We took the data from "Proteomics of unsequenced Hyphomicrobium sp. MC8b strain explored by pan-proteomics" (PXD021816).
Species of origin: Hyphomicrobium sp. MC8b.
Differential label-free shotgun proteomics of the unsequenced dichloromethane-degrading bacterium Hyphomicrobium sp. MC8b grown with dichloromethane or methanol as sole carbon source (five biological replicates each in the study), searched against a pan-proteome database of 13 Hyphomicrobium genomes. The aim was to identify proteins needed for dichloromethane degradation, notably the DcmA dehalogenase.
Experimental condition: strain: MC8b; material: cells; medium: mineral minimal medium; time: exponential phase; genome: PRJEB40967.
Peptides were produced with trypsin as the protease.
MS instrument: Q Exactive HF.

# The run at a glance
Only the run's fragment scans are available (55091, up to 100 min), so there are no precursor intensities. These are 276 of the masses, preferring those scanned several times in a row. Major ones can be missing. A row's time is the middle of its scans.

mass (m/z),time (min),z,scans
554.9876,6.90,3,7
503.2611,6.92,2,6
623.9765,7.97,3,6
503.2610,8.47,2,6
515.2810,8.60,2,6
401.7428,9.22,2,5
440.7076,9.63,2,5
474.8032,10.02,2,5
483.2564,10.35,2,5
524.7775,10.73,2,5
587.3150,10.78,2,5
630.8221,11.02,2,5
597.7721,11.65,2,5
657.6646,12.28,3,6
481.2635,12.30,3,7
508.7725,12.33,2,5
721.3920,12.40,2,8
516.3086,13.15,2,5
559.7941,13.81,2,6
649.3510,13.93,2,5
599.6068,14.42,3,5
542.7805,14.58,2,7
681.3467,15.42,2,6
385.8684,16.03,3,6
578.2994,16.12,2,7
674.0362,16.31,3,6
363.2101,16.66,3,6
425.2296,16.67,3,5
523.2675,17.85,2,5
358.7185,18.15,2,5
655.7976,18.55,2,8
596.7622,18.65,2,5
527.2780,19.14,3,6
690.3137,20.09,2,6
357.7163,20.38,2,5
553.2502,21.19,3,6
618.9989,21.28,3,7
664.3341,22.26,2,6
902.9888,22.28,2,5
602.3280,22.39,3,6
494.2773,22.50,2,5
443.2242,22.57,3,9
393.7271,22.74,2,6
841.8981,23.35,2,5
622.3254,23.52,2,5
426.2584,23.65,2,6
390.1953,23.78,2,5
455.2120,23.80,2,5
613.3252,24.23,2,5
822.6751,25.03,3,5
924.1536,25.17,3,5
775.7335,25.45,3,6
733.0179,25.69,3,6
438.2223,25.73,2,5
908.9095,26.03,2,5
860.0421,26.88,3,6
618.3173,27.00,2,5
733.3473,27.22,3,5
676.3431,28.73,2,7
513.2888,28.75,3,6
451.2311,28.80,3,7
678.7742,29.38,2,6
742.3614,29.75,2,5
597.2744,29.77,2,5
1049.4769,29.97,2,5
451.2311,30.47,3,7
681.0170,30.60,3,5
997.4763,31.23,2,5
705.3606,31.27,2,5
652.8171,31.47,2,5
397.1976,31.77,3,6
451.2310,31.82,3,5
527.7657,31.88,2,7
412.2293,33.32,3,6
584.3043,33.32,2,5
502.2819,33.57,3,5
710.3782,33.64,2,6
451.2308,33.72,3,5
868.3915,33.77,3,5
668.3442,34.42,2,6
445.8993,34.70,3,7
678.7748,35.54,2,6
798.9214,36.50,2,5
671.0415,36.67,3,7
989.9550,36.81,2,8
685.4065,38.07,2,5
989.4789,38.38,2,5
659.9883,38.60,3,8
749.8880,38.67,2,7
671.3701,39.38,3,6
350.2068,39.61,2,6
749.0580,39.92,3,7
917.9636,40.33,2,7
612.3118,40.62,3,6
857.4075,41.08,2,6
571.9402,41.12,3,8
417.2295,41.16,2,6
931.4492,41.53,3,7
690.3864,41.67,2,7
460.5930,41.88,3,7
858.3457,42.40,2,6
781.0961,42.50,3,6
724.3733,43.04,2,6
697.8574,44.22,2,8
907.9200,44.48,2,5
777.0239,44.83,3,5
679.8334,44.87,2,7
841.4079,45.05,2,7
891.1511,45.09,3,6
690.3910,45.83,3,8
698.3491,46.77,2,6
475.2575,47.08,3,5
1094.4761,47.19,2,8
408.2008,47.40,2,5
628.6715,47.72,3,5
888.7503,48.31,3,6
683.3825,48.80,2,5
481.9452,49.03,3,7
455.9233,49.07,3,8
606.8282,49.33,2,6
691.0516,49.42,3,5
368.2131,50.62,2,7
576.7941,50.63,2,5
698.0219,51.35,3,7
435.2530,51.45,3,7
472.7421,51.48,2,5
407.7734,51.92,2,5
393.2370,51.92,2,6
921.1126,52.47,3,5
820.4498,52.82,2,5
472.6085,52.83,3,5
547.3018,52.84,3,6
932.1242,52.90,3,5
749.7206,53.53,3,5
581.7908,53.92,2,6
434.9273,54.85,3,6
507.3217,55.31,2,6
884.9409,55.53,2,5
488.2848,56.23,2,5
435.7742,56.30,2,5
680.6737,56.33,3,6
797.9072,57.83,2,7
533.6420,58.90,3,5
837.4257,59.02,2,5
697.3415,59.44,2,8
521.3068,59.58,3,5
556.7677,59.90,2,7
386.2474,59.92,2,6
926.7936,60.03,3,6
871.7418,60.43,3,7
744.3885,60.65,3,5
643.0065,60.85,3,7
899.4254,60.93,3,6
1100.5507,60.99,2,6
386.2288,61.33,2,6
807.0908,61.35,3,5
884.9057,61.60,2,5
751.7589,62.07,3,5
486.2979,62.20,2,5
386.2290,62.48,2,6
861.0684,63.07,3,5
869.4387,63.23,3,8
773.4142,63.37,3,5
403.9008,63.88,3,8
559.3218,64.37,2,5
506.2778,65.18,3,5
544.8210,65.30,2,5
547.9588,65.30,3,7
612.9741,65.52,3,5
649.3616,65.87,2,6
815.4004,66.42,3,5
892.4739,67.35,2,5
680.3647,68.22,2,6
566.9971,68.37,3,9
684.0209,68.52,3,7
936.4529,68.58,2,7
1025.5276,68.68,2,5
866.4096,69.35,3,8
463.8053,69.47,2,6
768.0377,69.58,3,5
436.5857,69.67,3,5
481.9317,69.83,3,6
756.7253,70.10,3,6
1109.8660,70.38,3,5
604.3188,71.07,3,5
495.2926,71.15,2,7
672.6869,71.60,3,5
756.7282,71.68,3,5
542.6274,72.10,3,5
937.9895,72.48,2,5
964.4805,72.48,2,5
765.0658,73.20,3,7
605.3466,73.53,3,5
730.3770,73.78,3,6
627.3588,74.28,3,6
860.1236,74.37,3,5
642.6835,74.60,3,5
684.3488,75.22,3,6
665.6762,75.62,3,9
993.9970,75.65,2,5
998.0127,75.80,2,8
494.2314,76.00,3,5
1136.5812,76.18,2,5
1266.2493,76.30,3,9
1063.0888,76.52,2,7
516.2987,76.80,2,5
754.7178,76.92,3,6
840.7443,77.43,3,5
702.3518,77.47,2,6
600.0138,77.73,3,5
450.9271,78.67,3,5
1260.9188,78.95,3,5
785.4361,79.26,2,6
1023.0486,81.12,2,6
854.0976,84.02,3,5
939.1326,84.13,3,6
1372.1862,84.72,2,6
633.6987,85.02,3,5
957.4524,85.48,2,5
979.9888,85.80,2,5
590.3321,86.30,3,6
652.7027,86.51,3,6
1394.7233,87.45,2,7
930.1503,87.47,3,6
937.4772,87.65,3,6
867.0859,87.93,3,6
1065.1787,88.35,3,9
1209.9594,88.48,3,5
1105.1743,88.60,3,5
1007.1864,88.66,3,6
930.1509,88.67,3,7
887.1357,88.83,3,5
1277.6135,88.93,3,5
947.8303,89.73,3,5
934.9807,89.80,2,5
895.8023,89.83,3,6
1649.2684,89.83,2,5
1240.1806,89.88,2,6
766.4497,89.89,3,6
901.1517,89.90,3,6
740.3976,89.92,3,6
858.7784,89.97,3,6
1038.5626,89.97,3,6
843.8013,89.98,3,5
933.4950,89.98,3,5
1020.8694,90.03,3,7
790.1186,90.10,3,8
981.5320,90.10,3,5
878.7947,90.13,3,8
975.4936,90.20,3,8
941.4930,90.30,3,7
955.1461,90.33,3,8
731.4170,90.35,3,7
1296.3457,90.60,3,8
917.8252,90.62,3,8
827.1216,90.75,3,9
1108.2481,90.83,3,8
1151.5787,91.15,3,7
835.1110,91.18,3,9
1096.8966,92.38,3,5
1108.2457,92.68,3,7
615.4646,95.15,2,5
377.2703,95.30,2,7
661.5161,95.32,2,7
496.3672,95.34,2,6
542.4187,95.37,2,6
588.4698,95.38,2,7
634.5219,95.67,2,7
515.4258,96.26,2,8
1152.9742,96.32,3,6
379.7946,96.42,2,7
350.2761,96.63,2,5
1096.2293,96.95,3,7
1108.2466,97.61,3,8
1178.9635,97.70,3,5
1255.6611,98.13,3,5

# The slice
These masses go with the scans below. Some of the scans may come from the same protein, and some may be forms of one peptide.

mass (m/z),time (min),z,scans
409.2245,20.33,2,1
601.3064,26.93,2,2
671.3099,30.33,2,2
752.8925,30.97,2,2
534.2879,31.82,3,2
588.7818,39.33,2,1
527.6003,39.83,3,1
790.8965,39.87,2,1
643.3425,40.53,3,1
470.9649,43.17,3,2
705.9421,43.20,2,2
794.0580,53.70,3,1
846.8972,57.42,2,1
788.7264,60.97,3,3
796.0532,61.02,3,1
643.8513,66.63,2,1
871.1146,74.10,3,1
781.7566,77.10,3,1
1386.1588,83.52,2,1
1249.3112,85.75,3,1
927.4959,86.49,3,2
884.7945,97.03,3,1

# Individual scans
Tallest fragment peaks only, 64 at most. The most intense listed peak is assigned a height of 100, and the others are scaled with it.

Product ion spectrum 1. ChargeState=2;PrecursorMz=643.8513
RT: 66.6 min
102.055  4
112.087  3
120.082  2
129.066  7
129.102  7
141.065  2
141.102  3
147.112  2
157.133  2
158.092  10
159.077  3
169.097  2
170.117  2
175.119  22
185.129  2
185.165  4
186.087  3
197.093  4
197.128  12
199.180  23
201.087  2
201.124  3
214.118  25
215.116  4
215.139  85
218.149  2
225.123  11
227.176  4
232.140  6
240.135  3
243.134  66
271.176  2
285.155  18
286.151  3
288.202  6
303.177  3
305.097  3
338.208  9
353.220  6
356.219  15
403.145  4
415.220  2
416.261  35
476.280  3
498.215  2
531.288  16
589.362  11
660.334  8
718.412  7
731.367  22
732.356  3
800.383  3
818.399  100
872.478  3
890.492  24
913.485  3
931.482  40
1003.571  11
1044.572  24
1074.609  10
Matched peaks: y8 at 818.399; a2 at 215.139; b2 at 243.134; y9 at 931.482; y4 at 416.261; y10 at 1044.572; internal IL-CO at 199.180; y1 at 175.119; y7 at 731.367; y5 at 531.288; b3 at 356.219; b2-H2O at 225.123; y1-NH3 at 158.092; b3-H2O at 338.208; y6 at 660.334; internal AG at 129.066; y2 at 232.140; y2-NH3 at 215.116; a1 at 102.055; internal IL at 227.176; internal SAED at 403.145; y3-NH3 at 286.151; internal IS at 201.124; internal SA at 159.077; y3 at 303.177; Imm-R-NH3 at 112.087; y8-H2O at 800.383; internal AE at 201.087; internal LA-CO at 157.133; internal LA at 185.129; internal SA-H2O at 141.065
Suggested sequence: EILISAEDLAGR
Est. probability: 99%
From: DNA-directed RNA polymerase subunit beta (rpoB, N0BCF3, Hyphomicrobium denitrificans)

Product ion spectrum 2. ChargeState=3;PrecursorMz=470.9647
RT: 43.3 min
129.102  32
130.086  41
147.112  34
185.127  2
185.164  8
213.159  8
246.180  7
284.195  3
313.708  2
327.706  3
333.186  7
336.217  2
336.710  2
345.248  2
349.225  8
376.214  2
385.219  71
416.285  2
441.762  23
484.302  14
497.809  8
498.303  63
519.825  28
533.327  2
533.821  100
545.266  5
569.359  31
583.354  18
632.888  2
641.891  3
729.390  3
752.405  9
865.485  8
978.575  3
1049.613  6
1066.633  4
Matched peaks: b9^2 at 533.821; b6^2 at 385.219; b8^2 at 498.303; y1-NH3 at 130.086; y1 at 147.112; y1-H2O at 129.102; b7^2 at 441.762; b10^2 at 583.354; b6-NH3 at 752.405; b7-NH3 at 865.485; a2 at 185.164; b2 at 213.159; y2 at 246.180; b9-NH3 at 1049.613; b9 at 1066.633; internal LAV at 284.195; b5^2 at 327.706; b8-NH3 at 978.575; y4 at 416.285; b11^2 at 632.888; y3 at 345.248; internal LA at 185.127; b6-H2O^2 at 376.214
Suggested sequence: VLRREDILAVVK
Est. probability: 99%
From: DNA-directed RNA polymerase subunit beta (rpoB, N0BCF3, Hyphomicrobium denitrificans)

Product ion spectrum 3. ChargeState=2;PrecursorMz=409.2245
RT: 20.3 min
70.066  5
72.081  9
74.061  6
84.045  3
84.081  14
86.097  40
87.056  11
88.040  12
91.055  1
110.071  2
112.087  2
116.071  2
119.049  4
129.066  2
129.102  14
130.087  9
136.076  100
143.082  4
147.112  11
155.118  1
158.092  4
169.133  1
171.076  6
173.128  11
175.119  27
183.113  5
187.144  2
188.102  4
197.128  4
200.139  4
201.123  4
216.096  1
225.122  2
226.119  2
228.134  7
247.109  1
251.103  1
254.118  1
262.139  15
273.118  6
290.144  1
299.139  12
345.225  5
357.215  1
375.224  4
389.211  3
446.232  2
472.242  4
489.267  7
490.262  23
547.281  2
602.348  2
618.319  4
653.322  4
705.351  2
Matched peaks: Imm-L/I at 86.097; y2 at 262.139; y1-H2O at 129.102; Imm-K-NH3 at 84.081; Imm-D at 88.040; y1 at 147.112; a1 at 87.056; y1-NH3 at 130.087; y4 at 489.267; Imm-T at 74.061; y4-NH3 at 472.242; b6-H2O at 653.322; y3 at 375.224; a2 at 188.102; y5 at 602.348; b2 at 216.096; y3-H2O at 357.215
Suggested sequence: NTLNIDK
Est. probability: 80%
Could also be: something else, 20%
From: DNA-directed RNA polymerase subunit beta (rpoB, N0BCF3, Hyphomicrobium denitrificans), if the peptide is right

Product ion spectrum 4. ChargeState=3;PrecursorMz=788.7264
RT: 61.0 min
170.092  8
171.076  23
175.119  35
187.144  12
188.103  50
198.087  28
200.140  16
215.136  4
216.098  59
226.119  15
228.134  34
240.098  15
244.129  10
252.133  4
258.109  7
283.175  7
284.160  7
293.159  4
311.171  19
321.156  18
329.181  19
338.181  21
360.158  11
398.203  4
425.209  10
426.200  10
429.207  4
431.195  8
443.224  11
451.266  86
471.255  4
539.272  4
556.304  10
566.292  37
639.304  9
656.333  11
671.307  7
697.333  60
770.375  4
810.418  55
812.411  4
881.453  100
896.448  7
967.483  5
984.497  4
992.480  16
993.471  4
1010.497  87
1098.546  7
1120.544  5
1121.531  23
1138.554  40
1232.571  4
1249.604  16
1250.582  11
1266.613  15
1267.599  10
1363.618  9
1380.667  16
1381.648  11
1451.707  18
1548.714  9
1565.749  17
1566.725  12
Matched peaks: y7 at 881.453; y8 at 1010.497; y3 at 451.266; y5 at 697.333; b2 at 216.098; y6 at 810.418; a2 at 188.103; y9 at 1138.554; y4 at 566.292; y1 at 175.119; internal LN at 228.134; b2-H2O at 198.087; y9-NH3 at 1121.531; y2 at 338.181; b3 at 329.181; b3-H2O at 311.171; y2-NH3 at 321.156; y13 at 1565.749; y8-H2O at 992.480; internal LN-CO at 200.140; y11 at 1380.667; y10 at 1266.613; internal QE-H2O at 240.098; b4 at 443.224; internal LMD at 360.158; b4-H2O at 425.209; b4-NH3 at 426.200; b5 at 556.304; internal DK at 244.129; y13-NH3 at 1548.714; y11-NH3 at 1363.618; internal ALMD at 431.195; b10 at 1098.546; internal QE at 258.109; b8-NH3 at 896.448; y9-H2O at 1120.544; b9-NH3 at 967.483; internal NIDK at 471.255; y8-NH3 at 993.471; internal DKNA at 429.207
Suggested sequence: NTLNIDKNANQQEALMDIYR
Est. probability: 99%
From: DNA-directed RNA polymerase subunit beta (rpoB, N0BCF3, Hyphomicrobium denitrificans)

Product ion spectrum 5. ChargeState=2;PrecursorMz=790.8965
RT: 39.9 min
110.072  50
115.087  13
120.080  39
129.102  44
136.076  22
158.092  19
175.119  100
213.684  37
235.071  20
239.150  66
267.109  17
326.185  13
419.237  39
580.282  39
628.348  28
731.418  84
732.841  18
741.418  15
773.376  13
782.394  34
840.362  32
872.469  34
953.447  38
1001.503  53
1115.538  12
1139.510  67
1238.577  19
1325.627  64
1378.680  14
Matched peaks: y1 at 175.119; y9 at 1139.510; b2-NH3 at 239.150; y11 at 1325.627; b9 at 1001.503; y4 at 580.282; y7 at 953.447; b8 at 872.469; y6 at 840.362; b6 at 628.348; Imm-Y at 136.076; y10 at 1238.577; y1-NH3 at 158.092; y12-NH3^2 at 732.841; b7 at 741.418; b3-NH3 at 326.185; b10 at 1115.538
Suggested sequence: VRSVGELMENQYR
Est. probability: 99%
From: DNA-directed RNA polymerase subunit beta (rpoB, N0BCF3, Hyphomicrobium denitrificans)

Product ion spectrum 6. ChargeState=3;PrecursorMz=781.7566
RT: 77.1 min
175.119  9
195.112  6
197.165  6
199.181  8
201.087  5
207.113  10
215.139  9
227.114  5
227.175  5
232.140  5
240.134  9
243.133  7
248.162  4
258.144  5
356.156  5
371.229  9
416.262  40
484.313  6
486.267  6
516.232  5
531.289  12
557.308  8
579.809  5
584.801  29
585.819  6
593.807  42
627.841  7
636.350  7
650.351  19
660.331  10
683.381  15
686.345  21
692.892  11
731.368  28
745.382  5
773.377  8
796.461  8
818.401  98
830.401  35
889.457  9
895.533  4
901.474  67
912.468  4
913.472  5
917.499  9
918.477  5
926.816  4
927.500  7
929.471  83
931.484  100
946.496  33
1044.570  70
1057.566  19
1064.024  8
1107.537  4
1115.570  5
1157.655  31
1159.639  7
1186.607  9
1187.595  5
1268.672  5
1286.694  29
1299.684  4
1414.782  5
Matched peaks: y9 at 931.484; y8 at 818.401; y10 at 1044.570; y4 at 416.262; y11 at 1157.655; y12 at 1286.694; y7 at 731.368; y5 at 531.289; y6 at 660.331; y1 at 175.119; internal KE-H2O at 240.134; internal EL-CO at 215.139; internal KEI at 371.229; internal IL-CO at 199.181; internal EL at 243.133; internal KEIL at 484.313; internal IL at 227.175; y13 at 1414.782; internal KE at 258.144; internal AE at 201.087; y9-H2O at 913.472; y12-H2O at 1268.672; y2 at 232.140
Suggested sequence: ARELGEN[Deamidated]GVKEILISAEDLAGR at M+2
Est. probability: 50%
Could also be: ARELGENGVKEILISAEDLAGR at M+3, 35%
The extra dalton could be deamidation or an isotope peak.
From: DNA-directed RNA polymerase subunit beta (rpoB, N0BCF3, Hyphomicrobium denitrificans)

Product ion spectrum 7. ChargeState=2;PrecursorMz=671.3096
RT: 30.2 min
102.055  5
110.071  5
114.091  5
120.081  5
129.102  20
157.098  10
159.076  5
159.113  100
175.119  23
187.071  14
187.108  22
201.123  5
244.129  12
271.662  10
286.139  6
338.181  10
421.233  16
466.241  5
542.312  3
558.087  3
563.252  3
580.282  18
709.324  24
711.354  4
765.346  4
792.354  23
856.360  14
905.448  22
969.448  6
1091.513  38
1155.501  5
Matched peaks: a2 at 159.113; y9-CH4SO at 1091.513; y5 at 709.324; y1 at 175.119; b2 at 187.108; y7-CH4SO at 905.448; internal VG-CO at 129.102; y4 at 580.282; y6 at 856.360; internal GE at 187.071; b3 at 244.129; y2 at 338.181; internal VG at 157.098; y7 at 969.448; internal VGE at 286.139; internal GE-CO at 159.076; Imm-E at 102.055; y3 at 466.241; y9 at 1155.501; y4-NH3 at 563.252
Suggested sequence: SVGELM[Oxidation]ENQYR
Est. probability: 99%
From: DNA-directed RNA polymerase subunit beta (rpoB, N0BCF3, Hyphomicrobium denitrificans)

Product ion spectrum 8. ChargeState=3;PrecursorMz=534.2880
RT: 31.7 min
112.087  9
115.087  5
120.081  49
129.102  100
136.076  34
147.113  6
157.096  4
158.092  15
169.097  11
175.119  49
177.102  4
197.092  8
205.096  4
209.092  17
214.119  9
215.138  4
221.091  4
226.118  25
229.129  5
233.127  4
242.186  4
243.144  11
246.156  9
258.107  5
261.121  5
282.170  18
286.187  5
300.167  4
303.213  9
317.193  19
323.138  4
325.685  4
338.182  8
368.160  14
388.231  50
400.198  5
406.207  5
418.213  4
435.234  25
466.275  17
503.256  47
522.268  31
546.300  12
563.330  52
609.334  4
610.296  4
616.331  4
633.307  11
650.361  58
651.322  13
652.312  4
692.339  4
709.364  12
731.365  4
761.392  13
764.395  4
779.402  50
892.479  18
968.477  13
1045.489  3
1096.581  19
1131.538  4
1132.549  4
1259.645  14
Matched peaks: y1-H2O at 129.102; y5 at 650.361; y4 at 563.330; y6 at 779.402; Imm-F at 120.081; Imm-Y at 136.076; y9 at 1096.581; y4^2 at 282.170; y7 at 892.479; y3 at 466.275; internal YGF at 368.160; y10 at 1259.645; y6-H2O at 761.392; y4-NH3 at 546.300; b6 at 709.364; internal NK at 243.144; Imm-R-NH3 at 112.087; y2 at 303.213; b2 at 214.119; b2-NH3 at 197.092; y1 at 147.113; y2-NH3 at 286.187; internal NKY at 406.207; internal YG at 221.091; y5^2 at 325.685; b6-NH3 at 692.339; internal GF-CO at 177.102; internal GF at 205.096
Suggested sequence: VNKYGFIESPYRK
Est. probability: 99%
From: DNA-directed RNA polymerase subunit beta (rpoB, N0BCF3, Hyphomicrobium denitrificans)

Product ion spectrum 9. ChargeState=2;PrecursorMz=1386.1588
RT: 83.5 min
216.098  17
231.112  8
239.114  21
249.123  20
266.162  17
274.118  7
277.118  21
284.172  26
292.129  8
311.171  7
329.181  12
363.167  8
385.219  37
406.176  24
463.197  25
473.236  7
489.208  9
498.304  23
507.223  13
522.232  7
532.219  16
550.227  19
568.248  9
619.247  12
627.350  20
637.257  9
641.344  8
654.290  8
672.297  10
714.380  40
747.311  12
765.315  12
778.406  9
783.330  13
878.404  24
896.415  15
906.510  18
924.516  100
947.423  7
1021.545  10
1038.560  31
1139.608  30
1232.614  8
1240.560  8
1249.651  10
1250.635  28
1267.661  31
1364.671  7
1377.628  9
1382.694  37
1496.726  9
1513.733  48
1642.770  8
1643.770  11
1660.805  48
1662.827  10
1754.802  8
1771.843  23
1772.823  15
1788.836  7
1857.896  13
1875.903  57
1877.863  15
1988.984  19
Matched peaks: y8 at 924.516; y16 at 1875.903; y14 at 1660.805; y13 at 1513.733; y6 at 714.380; y3 at 385.219; y12 at 1382.694; y9 at 1038.560; y11 at 1267.661; y10 at 1139.608; y11-NH3 at 1250.635; y2 at 284.172; b4-H2O at 463.197; b3-H2O at 406.176; b8-H2O at 878.404; y4 at 498.304; y15-NH3 at 1771.843; b2 at 277.118; internal TH at 239.114; y5 at 627.350; a2 at 249.123; b5-H2O at 550.227; y17 at 1988.984; y8-H2O at 906.510; internal SQ at 216.098; y2-H2O at 266.162; b8 at 896.415; b7 at 783.330; y16-H2O at 1857.896; b7-H2O at 765.315; internal SQL at 329.181; y14-NH3 at 1643.770; y11-H2O at 1249.651; y9-NH3 at 1021.545; b5 at 568.248; b6-H2O at 637.257; y13-NH3 at 1496.726; precursor-NH3^2 at 1377.628; y14-H2O at 1642.770; b11-H2O at 1240.560; internal FGS at 292.129; internal SQF at 363.167; y15 at 1788.836; internal SQL-H2O at 311.171; y12-H2O at 1364.671; internal FGS-H2O at 274.118
Suggested sequence: EFFGSSQLSQFMDQTNPLSEITHK
Est. probability: 99%
From: DNA-directed RNA polymerase subunit beta (rpoB, N0BCF3, Hyphomicrobium denitrificans)

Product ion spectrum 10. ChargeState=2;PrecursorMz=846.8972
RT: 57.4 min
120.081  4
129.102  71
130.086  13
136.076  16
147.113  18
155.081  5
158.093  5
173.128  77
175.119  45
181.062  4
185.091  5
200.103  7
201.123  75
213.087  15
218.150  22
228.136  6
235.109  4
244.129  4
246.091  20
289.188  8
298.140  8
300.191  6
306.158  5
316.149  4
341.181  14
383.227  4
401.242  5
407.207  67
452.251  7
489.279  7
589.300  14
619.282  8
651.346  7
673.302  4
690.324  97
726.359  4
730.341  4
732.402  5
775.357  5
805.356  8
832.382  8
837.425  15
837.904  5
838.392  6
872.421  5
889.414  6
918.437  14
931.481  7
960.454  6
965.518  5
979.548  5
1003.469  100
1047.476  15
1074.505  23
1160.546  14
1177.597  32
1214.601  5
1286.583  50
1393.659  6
Matched peaks: b8 at 1003.469; y6 at 690.324; y3 at 407.207; b11 at 1286.583; y1 at 175.119; b9 at 1074.505; b2 at 246.091; internal PD at 213.087; y9 at 1047.476; y8 at 918.437; y10 at 1160.546; y5 at 619.282; y7 at 805.356; precursor-NH3^2 at 838.392; b6 at 775.357; y1-NH3 at 158.093; y2 at 306.158; internal PD-CO at 185.091; y6-NH3 at 673.302
Suggested sequence: MNMRLELDAPDTMR
Est. probability: 99%
From: DNA-directed RNA polymerase subunit beta (rpoB, N0BCF3, Hyphomicrobium denitrificans)

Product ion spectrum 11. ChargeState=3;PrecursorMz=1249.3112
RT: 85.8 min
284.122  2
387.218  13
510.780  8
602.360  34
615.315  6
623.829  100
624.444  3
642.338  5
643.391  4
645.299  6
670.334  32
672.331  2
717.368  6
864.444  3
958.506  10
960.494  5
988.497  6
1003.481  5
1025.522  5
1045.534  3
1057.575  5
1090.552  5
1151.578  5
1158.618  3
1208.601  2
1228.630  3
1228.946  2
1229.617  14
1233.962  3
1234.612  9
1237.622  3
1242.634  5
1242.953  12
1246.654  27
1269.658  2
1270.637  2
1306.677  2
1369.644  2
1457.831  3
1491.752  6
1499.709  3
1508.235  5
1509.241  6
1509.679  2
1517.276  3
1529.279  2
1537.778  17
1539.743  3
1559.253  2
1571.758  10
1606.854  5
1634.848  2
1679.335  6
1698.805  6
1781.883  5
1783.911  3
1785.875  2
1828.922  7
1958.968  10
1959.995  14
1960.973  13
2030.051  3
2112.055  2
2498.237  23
Matched peaks: y11^2 at 623.829; y6 at 602.360; b6 at 670.334; y11 at 1246.654; b23 at 2498.237; y28^2 at 1537.778; y11-NH3 at 1229.617; b3 at 387.218; precursor-NH3^3 at 1242.953; b19-NH3 at 1958.968; b28^2 at 1571.758; y9^2 at 510.780; b19^2 at 988.497; internal PERFD at 645.299; y11-NH3^2 at 615.315; y31^2 at 1679.335; b14-NH3^2 at 717.368; a6 at 642.338; precursor-H2O^3 at 1242.634; a16 at 1606.854; b8 at 864.444; y11-H2O at 1228.630; y28-NH3^2 at 1529.279; b16 at 1634.848; internal PGE at 284.122; y12-H2O^2 at 672.331
Suggested sequence: VMRPGEPPTIEAATALFHGLFFDPERFDLSAVGR at M+2
Est. probability: 60%
Could also be: something else, 40%
From: DNA-directed RNA polymerase subunit beta (rpoB, N0BCF3, Hyphomicrobium denitrificans), if the peptide is right

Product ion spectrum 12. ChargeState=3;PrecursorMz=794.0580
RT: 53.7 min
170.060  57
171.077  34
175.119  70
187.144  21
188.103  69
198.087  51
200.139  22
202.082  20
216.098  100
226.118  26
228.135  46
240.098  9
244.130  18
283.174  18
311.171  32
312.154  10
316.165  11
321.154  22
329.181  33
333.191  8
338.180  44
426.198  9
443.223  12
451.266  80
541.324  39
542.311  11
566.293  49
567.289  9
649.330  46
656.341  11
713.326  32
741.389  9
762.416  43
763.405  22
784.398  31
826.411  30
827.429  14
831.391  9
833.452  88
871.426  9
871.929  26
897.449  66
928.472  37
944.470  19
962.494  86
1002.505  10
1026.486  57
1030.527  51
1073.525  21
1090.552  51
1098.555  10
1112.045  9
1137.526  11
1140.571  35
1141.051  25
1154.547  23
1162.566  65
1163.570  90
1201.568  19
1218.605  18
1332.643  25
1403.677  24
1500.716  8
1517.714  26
Compared with scan 4, this peptide measures about 15.99 Da heavier. The peaks in common include that scan's b2, b3, b4, b10, y1, y2, y3 and y4. Moved by the same mass: scan 4's y5 to 713.326, y6 to 826.411, y7 to 897.449, y8 to 1026.486, y9 to 1154.547.
Matched peaks: b2 at 216.098; y7-CH4SO at 833.452; y8-CH4SO at 962.494; y3 at 451.266; y1 at 175.119; a2 at 188.103; y7 at 897.449; y8 at 1026.486; y9-CH4SO at 1090.552; b2-H2O at 198.087; y4 at 566.293; y5-CH4SO at 649.330; y2 at 338.180; y6-CH4SO at 762.416; b3 at 329.181; y5 at 713.326; b3-H2O at 311.171; y6 at 826.411; y11-CH4SO at 1332.643; y9 at 1154.547; y2-NH3 at 321.154; y10-CH4SO at 1218.605; b4 at 443.223; y9-NH3 at 1137.526; b3-NH3 at 312.154; b10 at 1098.555; b4-NH3 at 426.198
Suggested sequence: NTLNIDKNANQQEALM[Oxidation]DIYR
Est. probability: 99%
From: DNA-directed RNA polymerase subunit beta (rpoB, N0BCF3, Hyphomicrobium denitrificans)

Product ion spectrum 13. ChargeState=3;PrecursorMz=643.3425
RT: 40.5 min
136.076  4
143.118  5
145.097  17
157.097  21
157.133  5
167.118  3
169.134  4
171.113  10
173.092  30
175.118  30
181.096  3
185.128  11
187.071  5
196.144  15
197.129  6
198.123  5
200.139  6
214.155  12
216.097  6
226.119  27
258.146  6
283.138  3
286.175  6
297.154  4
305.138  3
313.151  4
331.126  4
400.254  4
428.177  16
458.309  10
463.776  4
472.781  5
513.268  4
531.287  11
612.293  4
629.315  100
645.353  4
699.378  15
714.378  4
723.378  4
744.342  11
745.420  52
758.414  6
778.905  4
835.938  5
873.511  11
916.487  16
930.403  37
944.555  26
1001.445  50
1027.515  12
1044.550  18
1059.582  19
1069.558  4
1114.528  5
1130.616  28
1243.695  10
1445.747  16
Matched peaks: y7 at 745.420; y1 at 175.118; y11 at 1130.616; y9 at 944.555; b2 at 157.097; y10 at 1059.582; y14 at 1445.747; internal PQSD at 428.177; y8 at 873.511; y12 at 1243.695; y4 at 458.309; b3 at 258.146; y16^2 at 835.938; y9^2 at 472.781; y14^2 at 723.378; internal PQS at 313.151; y14-H2O^2 at 714.378; y15-NH3^2 at 778.905; internal QSD at 331.126; y9-H2O^2 at 463.776
Suggested sequence: GVTPQSDIADAKTGEVIAR
Est. probability: 99%
From: DNA-directed RNA polymerase subunit beta (rpoB, N0BCF3, Hyphomicrobium denitrificans)
Probable second peptide in the scan: TAIAGEDPNWGR (2+, m/z 643.81): b2 at 173.092; b3 at 286.175; y5 at 629.315; y6 at 744.342; y8 at 930.403; y9 at 1001.445; y10 at 1114.528

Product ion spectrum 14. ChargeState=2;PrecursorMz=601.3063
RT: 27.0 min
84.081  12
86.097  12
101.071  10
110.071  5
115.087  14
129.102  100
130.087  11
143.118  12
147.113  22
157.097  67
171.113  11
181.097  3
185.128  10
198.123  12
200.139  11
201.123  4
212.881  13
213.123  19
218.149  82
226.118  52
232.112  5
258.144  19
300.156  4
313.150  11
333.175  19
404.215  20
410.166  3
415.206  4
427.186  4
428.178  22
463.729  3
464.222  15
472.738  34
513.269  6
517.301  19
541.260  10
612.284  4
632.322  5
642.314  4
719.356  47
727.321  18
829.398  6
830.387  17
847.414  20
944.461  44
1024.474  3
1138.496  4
Relative to scan 13, the neutral mass is about 726.41 Da lighter. Recurring here: that scan's b2 and b3. Shifted by that mass, divided by the ion's charge: that scan's y9 to 218.149 (y2 here), y10 to 333.175 (y3 here), y11 to 404.215 (y4 here), y14 to 719.356 (y7 here), y16^2 to 472.738 (y9^2 here).
Matched peaks: a2 at 129.102; y2 at 218.149; b2 at 157.097; internal PQ at 226.118; y7 at 719.356; y9 at 944.461; y9^2 at 472.738; internal PQSD at 428.178; y1 at 147.113; y8 at 847.414; y4 at 404.215; y5 at 517.301; b3 at 258.144; y3 at 333.175; y8-NH3 at 830.387; y9-NH3^2 at 464.222; Imm-K-NH3 at 84.081; Imm-L/I at 86.097; internal PQ-CO at 198.123; internal PQS at 313.150; y2-H2O at 200.139; y1-NH3 at 130.087; Imm-Q at 101.071; internal PQSDI at 541.260; internal IA at 185.128; y8-H2O at 829.398; y6 at 632.322; y2-NH3 at 201.123; internal DIA at 300.156; y8-H2O^2 at 415.206; y9-H2O^2 at 463.729
Suggested sequence: GVTPQSDIADAK
Est. probability: 99%
From: DNA-directed RNA polymerase subunit beta (rpoB, N0BCF3, Hyphomicrobium denitrificans)

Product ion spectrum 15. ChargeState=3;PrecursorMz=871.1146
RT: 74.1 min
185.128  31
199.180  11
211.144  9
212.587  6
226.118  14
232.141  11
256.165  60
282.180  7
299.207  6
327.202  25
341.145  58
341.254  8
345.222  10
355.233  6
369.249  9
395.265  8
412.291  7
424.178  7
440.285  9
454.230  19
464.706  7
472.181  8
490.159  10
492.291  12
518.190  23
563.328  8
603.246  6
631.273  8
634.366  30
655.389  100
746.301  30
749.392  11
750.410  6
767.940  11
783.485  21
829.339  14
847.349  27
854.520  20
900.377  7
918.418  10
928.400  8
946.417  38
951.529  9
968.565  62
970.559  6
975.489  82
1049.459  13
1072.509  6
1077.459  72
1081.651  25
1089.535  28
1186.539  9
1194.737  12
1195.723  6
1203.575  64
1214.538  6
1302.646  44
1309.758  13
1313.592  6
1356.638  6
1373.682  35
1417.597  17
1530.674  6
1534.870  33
Matched peaks: y7 at 655.389; b10 at 1077.459; y10 at 968.565; internal PQD at 341.145; b9 at 946.417; y15 at 1534.870; b7 at 746.301; b21-H2O^2 at 1089.535; b8 at 847.349; y11 at 1081.651; b5 at 518.190; y8 at 783.485; y9 at 854.520; internal PQDL at 454.230; b13 at 1417.597; internal PQ at 226.118; b8-H2O at 829.339; y13 at 1309.758; a10 at 1049.459; y12 at 1194.737; y15^2 at 767.940; y3 at 345.222; a9 at 918.418; y10-NH3 at 951.529; b6 at 631.273; b9-H2O at 928.400; b14 at 1530.674
Suggested sequence: M[Oxidation]S[Dehydrated]SVDIDTVMPQDLINAKPAAAAVR
Est. probability: 30%
Could also be: M[Oxidation]SS[Dehydrated]VDIDTVMPQDLINAKPAAAAVR, 30%; M[Oxidation]SSVD[Dehydrated]IDTVMPQDLINAKPAAAAVR, 25%; M[Oxidation]SSVDID[Dehydrated]TVMPQDLINAKPAAAAVR, 5%
Positional isomers that this scan does not fully resolve.
From: DNA-directed RNA polymerase subunit beta (rpoB, N0BCF3, Hyphomicrobium denitrificans)

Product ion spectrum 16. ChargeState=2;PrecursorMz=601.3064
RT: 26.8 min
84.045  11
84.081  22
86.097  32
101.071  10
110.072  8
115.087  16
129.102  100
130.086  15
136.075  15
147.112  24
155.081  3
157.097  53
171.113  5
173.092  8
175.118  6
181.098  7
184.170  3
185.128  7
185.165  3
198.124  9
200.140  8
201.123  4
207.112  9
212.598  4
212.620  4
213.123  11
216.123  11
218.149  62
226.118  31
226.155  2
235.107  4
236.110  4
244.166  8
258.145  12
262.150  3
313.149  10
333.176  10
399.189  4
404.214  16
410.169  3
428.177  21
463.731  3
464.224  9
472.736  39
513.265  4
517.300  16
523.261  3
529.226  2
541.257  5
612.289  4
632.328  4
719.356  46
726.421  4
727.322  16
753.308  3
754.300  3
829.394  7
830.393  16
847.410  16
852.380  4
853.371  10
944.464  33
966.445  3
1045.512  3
The same precursor as scan 14 and at about the same time. Recurring here: scan 14's y3, y4, y5, y6, y7, y8, y9 and y9^2.
Matched peaks: a2 at 129.102; y2 at 218.149; b2 at 157.097; y7 at 719.356; y9^2 at 472.736; y9 at 944.464; Imm-L/I at 86.097; internal PQ at 226.118; y1 at 147.112; Imm-K-NH3 at 84.081; internal PQSD at 428.177; y8 at 847.410; y8-NH3 at 830.393; y4 at 404.214; y5 at 517.300; y1-NH3 at 130.086; b3 at 258.145; Imm-Q-NH3 at 84.045; Imm-Q at 101.071; y3 at 333.176; internal PQS at 313.149; internal PQ-CO at 198.124; y9-NH3^2 at 464.224; y2-H2O at 200.140; internal IA at 185.128; internal PQSDI at 541.257; y2-NH3 at 201.123; y6 at 632.328; b10-H2O at 966.445; y10^2 at 523.261; y10 at 1045.512; y9-H2O^2 at 463.731
Suggested sequence: GVTPQSDIADAK
Est. probability: 99%
From: DNA-directed RNA polymerase subunit beta (rpoB, N0BCF3, Hyphomicrobium denitrificans)

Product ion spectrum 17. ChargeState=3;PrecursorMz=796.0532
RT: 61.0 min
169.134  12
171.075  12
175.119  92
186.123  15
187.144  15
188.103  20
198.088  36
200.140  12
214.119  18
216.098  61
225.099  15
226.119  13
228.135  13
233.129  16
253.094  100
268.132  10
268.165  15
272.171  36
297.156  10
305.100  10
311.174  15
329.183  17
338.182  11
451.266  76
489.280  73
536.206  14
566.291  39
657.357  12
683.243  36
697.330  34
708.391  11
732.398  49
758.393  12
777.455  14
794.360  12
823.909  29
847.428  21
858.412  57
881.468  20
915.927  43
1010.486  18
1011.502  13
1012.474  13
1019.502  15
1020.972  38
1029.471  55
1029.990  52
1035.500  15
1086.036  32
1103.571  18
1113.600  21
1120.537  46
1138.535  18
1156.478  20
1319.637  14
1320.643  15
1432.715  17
Relative to scan 4, the neutral mass is about 21.98 Da heavier. Recurring here: that scan's y1, y2, y3, y4, y5, y7, y8 and y9. Shifted by that mass: scan 4's b10 to 1120.537.
Matched peaks: y1 at 175.119; y3 at 451.266; b2 at 216.098; y17^2 at 1029.471; b10 at 1120.537; y15^2 at 915.927; y4 at 566.291; y17-NH3^2 at 1020.972; b2-H2O at 198.088; y5 at 697.330; y18^2 at 1086.036; y14^2 at 847.428; y7 at 881.468; a2 at 188.103; y8 at 1010.486; y9 at 1138.535; b3 at 329.183; b3-H2O at 311.174; internal LN at 228.135; internal LN-CO at 200.140; y2 at 338.182
Suggested sequence: NTLNIDKNANQQEALMDIYR with a sodium ion in place of a proton (+21.982 Da) (unlocalised)
Est. probability: 90%
From: DNA-directed RNA polymerase subunit beta (rpoB, N0BCF3, Hyphomicrobium denitrificans)

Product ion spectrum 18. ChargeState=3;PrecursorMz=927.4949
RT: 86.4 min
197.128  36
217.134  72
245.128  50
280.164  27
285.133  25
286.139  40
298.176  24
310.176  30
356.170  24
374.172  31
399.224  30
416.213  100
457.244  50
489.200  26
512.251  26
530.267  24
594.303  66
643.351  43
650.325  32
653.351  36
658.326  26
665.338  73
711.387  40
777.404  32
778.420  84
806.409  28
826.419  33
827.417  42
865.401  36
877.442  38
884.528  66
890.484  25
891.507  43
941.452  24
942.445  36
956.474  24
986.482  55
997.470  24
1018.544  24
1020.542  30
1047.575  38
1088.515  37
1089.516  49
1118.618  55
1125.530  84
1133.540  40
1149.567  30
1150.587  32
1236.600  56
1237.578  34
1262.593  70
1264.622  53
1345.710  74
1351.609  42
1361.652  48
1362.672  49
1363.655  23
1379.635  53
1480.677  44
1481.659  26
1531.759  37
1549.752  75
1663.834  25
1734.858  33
Matched peaks: y6 at 778.420; y13 at 1549.752; y5 at 665.338; b8 at 884.528; y4 at 594.303; b10 at 1118.618; y10 at 1264.622; y11 at 1379.635; y3 at 457.244; y11-H2O at 1361.652; y7 at 891.507; internal PVTTML at 643.351; internal GLD at 286.139; b9 at 1047.575; y13-H2O at 1531.759; internal PVTT at 399.224; y2 at 310.176; y8 at 1020.542; internal PVT-H2O at 280.164; internal PVT at 298.176; internal AHF at 356.170
Suggested sequence: KLPVTTMLYALGLDDEEILAHFYK
Est. probability: 99%
From: DNA-directed RNA polymerase subunit beta (rpoB, N0BCF3, Hyphomicrobium denitrificans) (or a close relative)

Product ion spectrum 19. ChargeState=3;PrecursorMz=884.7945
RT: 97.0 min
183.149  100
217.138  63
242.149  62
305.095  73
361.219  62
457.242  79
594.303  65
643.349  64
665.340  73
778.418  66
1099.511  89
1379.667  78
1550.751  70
Compared with scan 18, this peptide measures about 128.10 Da lighter. Shared peaks include that scan's y3, y4, y5 and y6.
Matched peaks: a2 at 183.149; y3 at 457.242; y11 at 1379.667; y5 at 665.340; y6 at 778.418; y4 at 594.303; b6 at 643.349; internal ALG at 242.149
Suggested sequence: LPVTTMLYALGLDDEEILAHFYK
Est. probability: 90%
From: DNA-directed RNA polymerase subunit beta (rpoB, N0BCF3, Hyphomicrobium denitrificans) (or a close relative)

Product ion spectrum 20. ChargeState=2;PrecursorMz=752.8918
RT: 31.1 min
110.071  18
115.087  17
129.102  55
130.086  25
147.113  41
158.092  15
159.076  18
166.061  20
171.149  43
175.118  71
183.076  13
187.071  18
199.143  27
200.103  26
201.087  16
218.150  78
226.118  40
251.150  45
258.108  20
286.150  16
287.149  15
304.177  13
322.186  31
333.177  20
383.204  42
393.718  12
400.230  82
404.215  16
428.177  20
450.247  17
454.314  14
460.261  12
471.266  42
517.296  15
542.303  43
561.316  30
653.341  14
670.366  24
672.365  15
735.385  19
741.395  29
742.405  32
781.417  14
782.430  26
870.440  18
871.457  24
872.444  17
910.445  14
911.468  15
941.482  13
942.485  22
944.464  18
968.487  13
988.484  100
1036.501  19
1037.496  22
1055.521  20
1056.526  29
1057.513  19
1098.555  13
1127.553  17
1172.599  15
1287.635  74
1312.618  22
Relative to scan 16, this peptide measures about 303.17 Da heavier. The peaks in common include scan 16's y1, y2, y3, y4, y5 and y9. Shifted by that mass: that scan's b2 to 460.261 (b4 here), b3 to 561.316 (b5 here).
Matched peaks: b9 at 988.484; y2 at 218.150; b12 at 1287.635; y1-H2O at 129.102; y1 at 147.113; b5 at 561.316; y1-NH3 at 130.086; internal PQSD at 428.177; internal ADA at 258.108; y3 at 333.177; y9 at 944.464; y11-NH3 at 1127.553; y4 at 404.215; b2-NH3 at 287.149; y5 at 517.296; b11 at 1172.599; b2 at 304.177; b4 at 460.261; b7^2 at 393.718
Suggested sequence: FRGVTPQSDIADAK
Est. probability: 99%
From: DNA-directed RNA polymerase subunit beta (rpoB, N0BCF3, Hyphomicrobium denitrificans)

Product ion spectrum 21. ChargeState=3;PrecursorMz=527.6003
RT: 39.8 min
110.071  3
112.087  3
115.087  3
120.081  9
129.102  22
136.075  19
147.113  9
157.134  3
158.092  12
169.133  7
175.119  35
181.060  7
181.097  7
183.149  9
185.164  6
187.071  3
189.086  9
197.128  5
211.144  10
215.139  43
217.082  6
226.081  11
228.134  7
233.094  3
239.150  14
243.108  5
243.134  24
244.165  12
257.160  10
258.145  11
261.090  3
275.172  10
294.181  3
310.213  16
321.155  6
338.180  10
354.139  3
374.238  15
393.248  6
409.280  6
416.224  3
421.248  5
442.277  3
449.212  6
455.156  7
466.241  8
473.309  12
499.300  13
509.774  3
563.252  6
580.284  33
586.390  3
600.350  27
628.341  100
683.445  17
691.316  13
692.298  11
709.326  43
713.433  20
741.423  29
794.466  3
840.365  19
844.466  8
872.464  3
Same neutral mass as scan 5, in a different charge state and at about the same time. The peaks in common include that scan's b6, b7, b8, y1, y4 and y6.
Matched peaks: b6 at 628.341; internal EL-CO at 215.139; y5 at 709.326; y1 at 175.119; y4 at 580.284; b7 at 741.423; a6 at 600.350; internal EL at 243.134; a7 at 713.433; y6 at 840.365; Imm-Y at 136.075; b2-NH3 at 239.150; b5 at 499.300; y5-H2O at 691.316; y1-NH3 at 158.092; y5-NH3 at 692.298; y2 at 338.180; b2-NH3^2 at 120.081; a8 at 844.466; y3 at 466.241; y2-NH3 at 321.155; y4-NH3 at 563.252; y3-NH3 at 449.212; internal NQ at 243.108; b8 at 872.464; internal ME-CO at 233.094; internal ME at 261.090; internal GE at 187.071; b4 at 442.277; Imm-R-NH3 at 112.087
Suggested sequence: VRSVGELMENQYR
Est. probability: 99%
From: DNA-directed RNA polymerase subunit beta (rpoB, N0BCF3, Hyphomicrobium denitrificans)

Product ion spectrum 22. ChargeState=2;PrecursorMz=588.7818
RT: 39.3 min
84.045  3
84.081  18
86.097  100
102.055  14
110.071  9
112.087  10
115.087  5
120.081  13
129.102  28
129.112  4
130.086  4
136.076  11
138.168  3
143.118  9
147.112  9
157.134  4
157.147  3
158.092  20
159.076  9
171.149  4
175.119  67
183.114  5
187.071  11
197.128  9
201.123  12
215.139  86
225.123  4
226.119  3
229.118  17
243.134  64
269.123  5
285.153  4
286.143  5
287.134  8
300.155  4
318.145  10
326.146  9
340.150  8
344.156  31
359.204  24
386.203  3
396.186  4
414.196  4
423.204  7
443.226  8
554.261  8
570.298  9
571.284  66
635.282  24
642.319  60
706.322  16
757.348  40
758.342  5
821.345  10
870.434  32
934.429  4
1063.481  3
Matched peaks: Imm-L/I at 86.097; a2 at 215.139; y1 at 175.119; y5-CH4SO at 571.284; b2 at 243.134; y6-CH4SO at 642.319; y7-CH4SO at 757.348; y8-CH4SO at 870.434; y3-CH4SO at 359.204; y5 at 635.282; y1-NH3 at 158.092; internal LD at 229.118; y6 at 706.322; Imm-E at 102.055; internal LD-CO at 201.123; internal DA at 187.071; y5^2 at 318.145; Imm-R-NH3 at 112.087; y7 at 821.345; internal DA-CO at 159.076; y3 at 423.204; y5-CH4SO^2 at 286.143; b2-H2O at 225.123; y8 at 934.429; internal LDA at 300.155; Imm-R at 129.112; y9 at 1063.481; Imm-E-H2O at 84.045
Suggested sequence: LELDAPDTM[Oxidation]R
Est. probability: 99%
From: DNA-directed RNA polymerase subunit beta (rpoB, N0BCF3, Hyphomicrobium denitrificans)

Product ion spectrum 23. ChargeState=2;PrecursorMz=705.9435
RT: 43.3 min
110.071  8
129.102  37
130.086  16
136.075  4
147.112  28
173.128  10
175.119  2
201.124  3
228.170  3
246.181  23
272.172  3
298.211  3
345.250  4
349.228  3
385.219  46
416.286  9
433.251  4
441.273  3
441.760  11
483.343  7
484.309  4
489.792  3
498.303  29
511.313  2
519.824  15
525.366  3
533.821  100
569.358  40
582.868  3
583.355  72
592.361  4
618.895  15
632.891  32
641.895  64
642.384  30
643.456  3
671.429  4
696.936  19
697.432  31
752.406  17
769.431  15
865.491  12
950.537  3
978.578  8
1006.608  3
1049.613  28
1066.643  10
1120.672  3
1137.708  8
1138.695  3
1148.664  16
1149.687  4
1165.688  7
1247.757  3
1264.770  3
The same neutral mass as scan 2, in a different charge state and at about the same time. Recurring here: that scan's b9, b9^2, b10^2, b11^2, y1, y2, y3 and y4.
Matched peaks: b9^2 at 533.821; b10^2 at 583.355; b6^2 at 385.219; y1-H2O at 129.102; b11^2 at 632.891; precursor-NH3^2 at 697.432; b8^2 at 498.303; y1 at 147.112; b9-NH3 at 1049.613; y2 at 246.181; precursor-H2O^2 at 696.936; b6-NH3 at 752.406; y1-NH3 at 130.086; b6 at 769.431; b7-NH3 at 865.491; b7^2 at 441.760; b9 at 1066.643; y4 at 416.286; b8-NH3 at 978.578; b7-NH3^2 at 433.251; y3 at 345.250; b8-NH3^2 at 489.792; y2-H2O at 228.170; b4 at 525.366; b11 at 1264.770; internal ILA at 298.211
Suggested sequence: VLRREDILAVVK
Est. probability: 99%
From: DNA-directed RNA polymerase subunit beta (rpoB, N0BCF3, Hyphomicrobium denitrificans)

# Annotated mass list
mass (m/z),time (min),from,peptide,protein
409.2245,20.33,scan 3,NTLNIDK (uncertain),"rpoB, if the peptide is right"
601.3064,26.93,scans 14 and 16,GVTPQSDIADAK,rpoB
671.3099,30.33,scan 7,SVGELM[Oxidation]ENQYR,rpoB
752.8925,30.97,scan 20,FRGVTPQSDIADAK,rpoB
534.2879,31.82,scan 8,VNKYGFIESPYRK,rpoB
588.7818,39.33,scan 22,LELDAPDTM[Oxidation]R,rpoB
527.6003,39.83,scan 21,VRSVGELMENQYR,rpoB
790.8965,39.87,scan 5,VRSVGELMENQYR,rpoB
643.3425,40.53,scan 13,GVTPQSDIADAKTGEVIAR,rpoB
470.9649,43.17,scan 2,VLRREDILAVVK,rpoB
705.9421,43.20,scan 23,VLRREDILAVVK,rpoB
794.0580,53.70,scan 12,NTLNIDKNANQQEALM[Oxidation]DIYR,rpoB
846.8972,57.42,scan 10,MNMRLELDAPDTMR,rpoB
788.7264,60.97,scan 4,NTLNIDKNANQQEALMDIYR,rpoB
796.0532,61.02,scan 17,"NTLNIDKNANQQEALMDIYR, carrying a sodium ion in place of a proton (+21.982 Da) at an undetermined site",rpoB
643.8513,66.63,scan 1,EILISAEDLAGR,rpoB
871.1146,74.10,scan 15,M[Oxidation]S[Dehydrated]SVDIDTVMPQDLINAKPAAAAVR (site uncertain),rpoB
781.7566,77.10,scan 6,ARELGEN[Deamidated]GVKEILISAEDLAGR at M+2 (uncertain),rpoB
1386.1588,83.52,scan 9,EFFGSSQLSQFMDQTNPLSEITHK,rpoB
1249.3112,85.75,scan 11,VMRPGEPPTIEAATALFHGLFFDPERFDLSAVGR at M+2 (uncertain),"rpoB, if the peptide is right"
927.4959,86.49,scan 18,KLPVTTMLYALGLDDEEILAHFYK,rpoB (or a close relative)
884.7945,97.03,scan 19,LPVTTMLYALGLDDEEILAHFYK,rpoB (or a close relative)

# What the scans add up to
- Scans 1, 2, 4, 5, 6, 7, 8, 9, 10, 12, 13, 14, 15, 16, 17, 18, 19, 20, 21, 22 and 23: 16 peptides of DNA-directed RNA polymerase subunit beta (rpoB, N0BCF3, Hyphomicrobium denitrificans). These scans cover residues 210-233, 253-273, 283-304, 358-377, 414-439, 462-474, 488-536 and 590-602 of its 1383 residues. 2 of the peptides could also come from a close relative. Scans 3 and 11 may belong here too.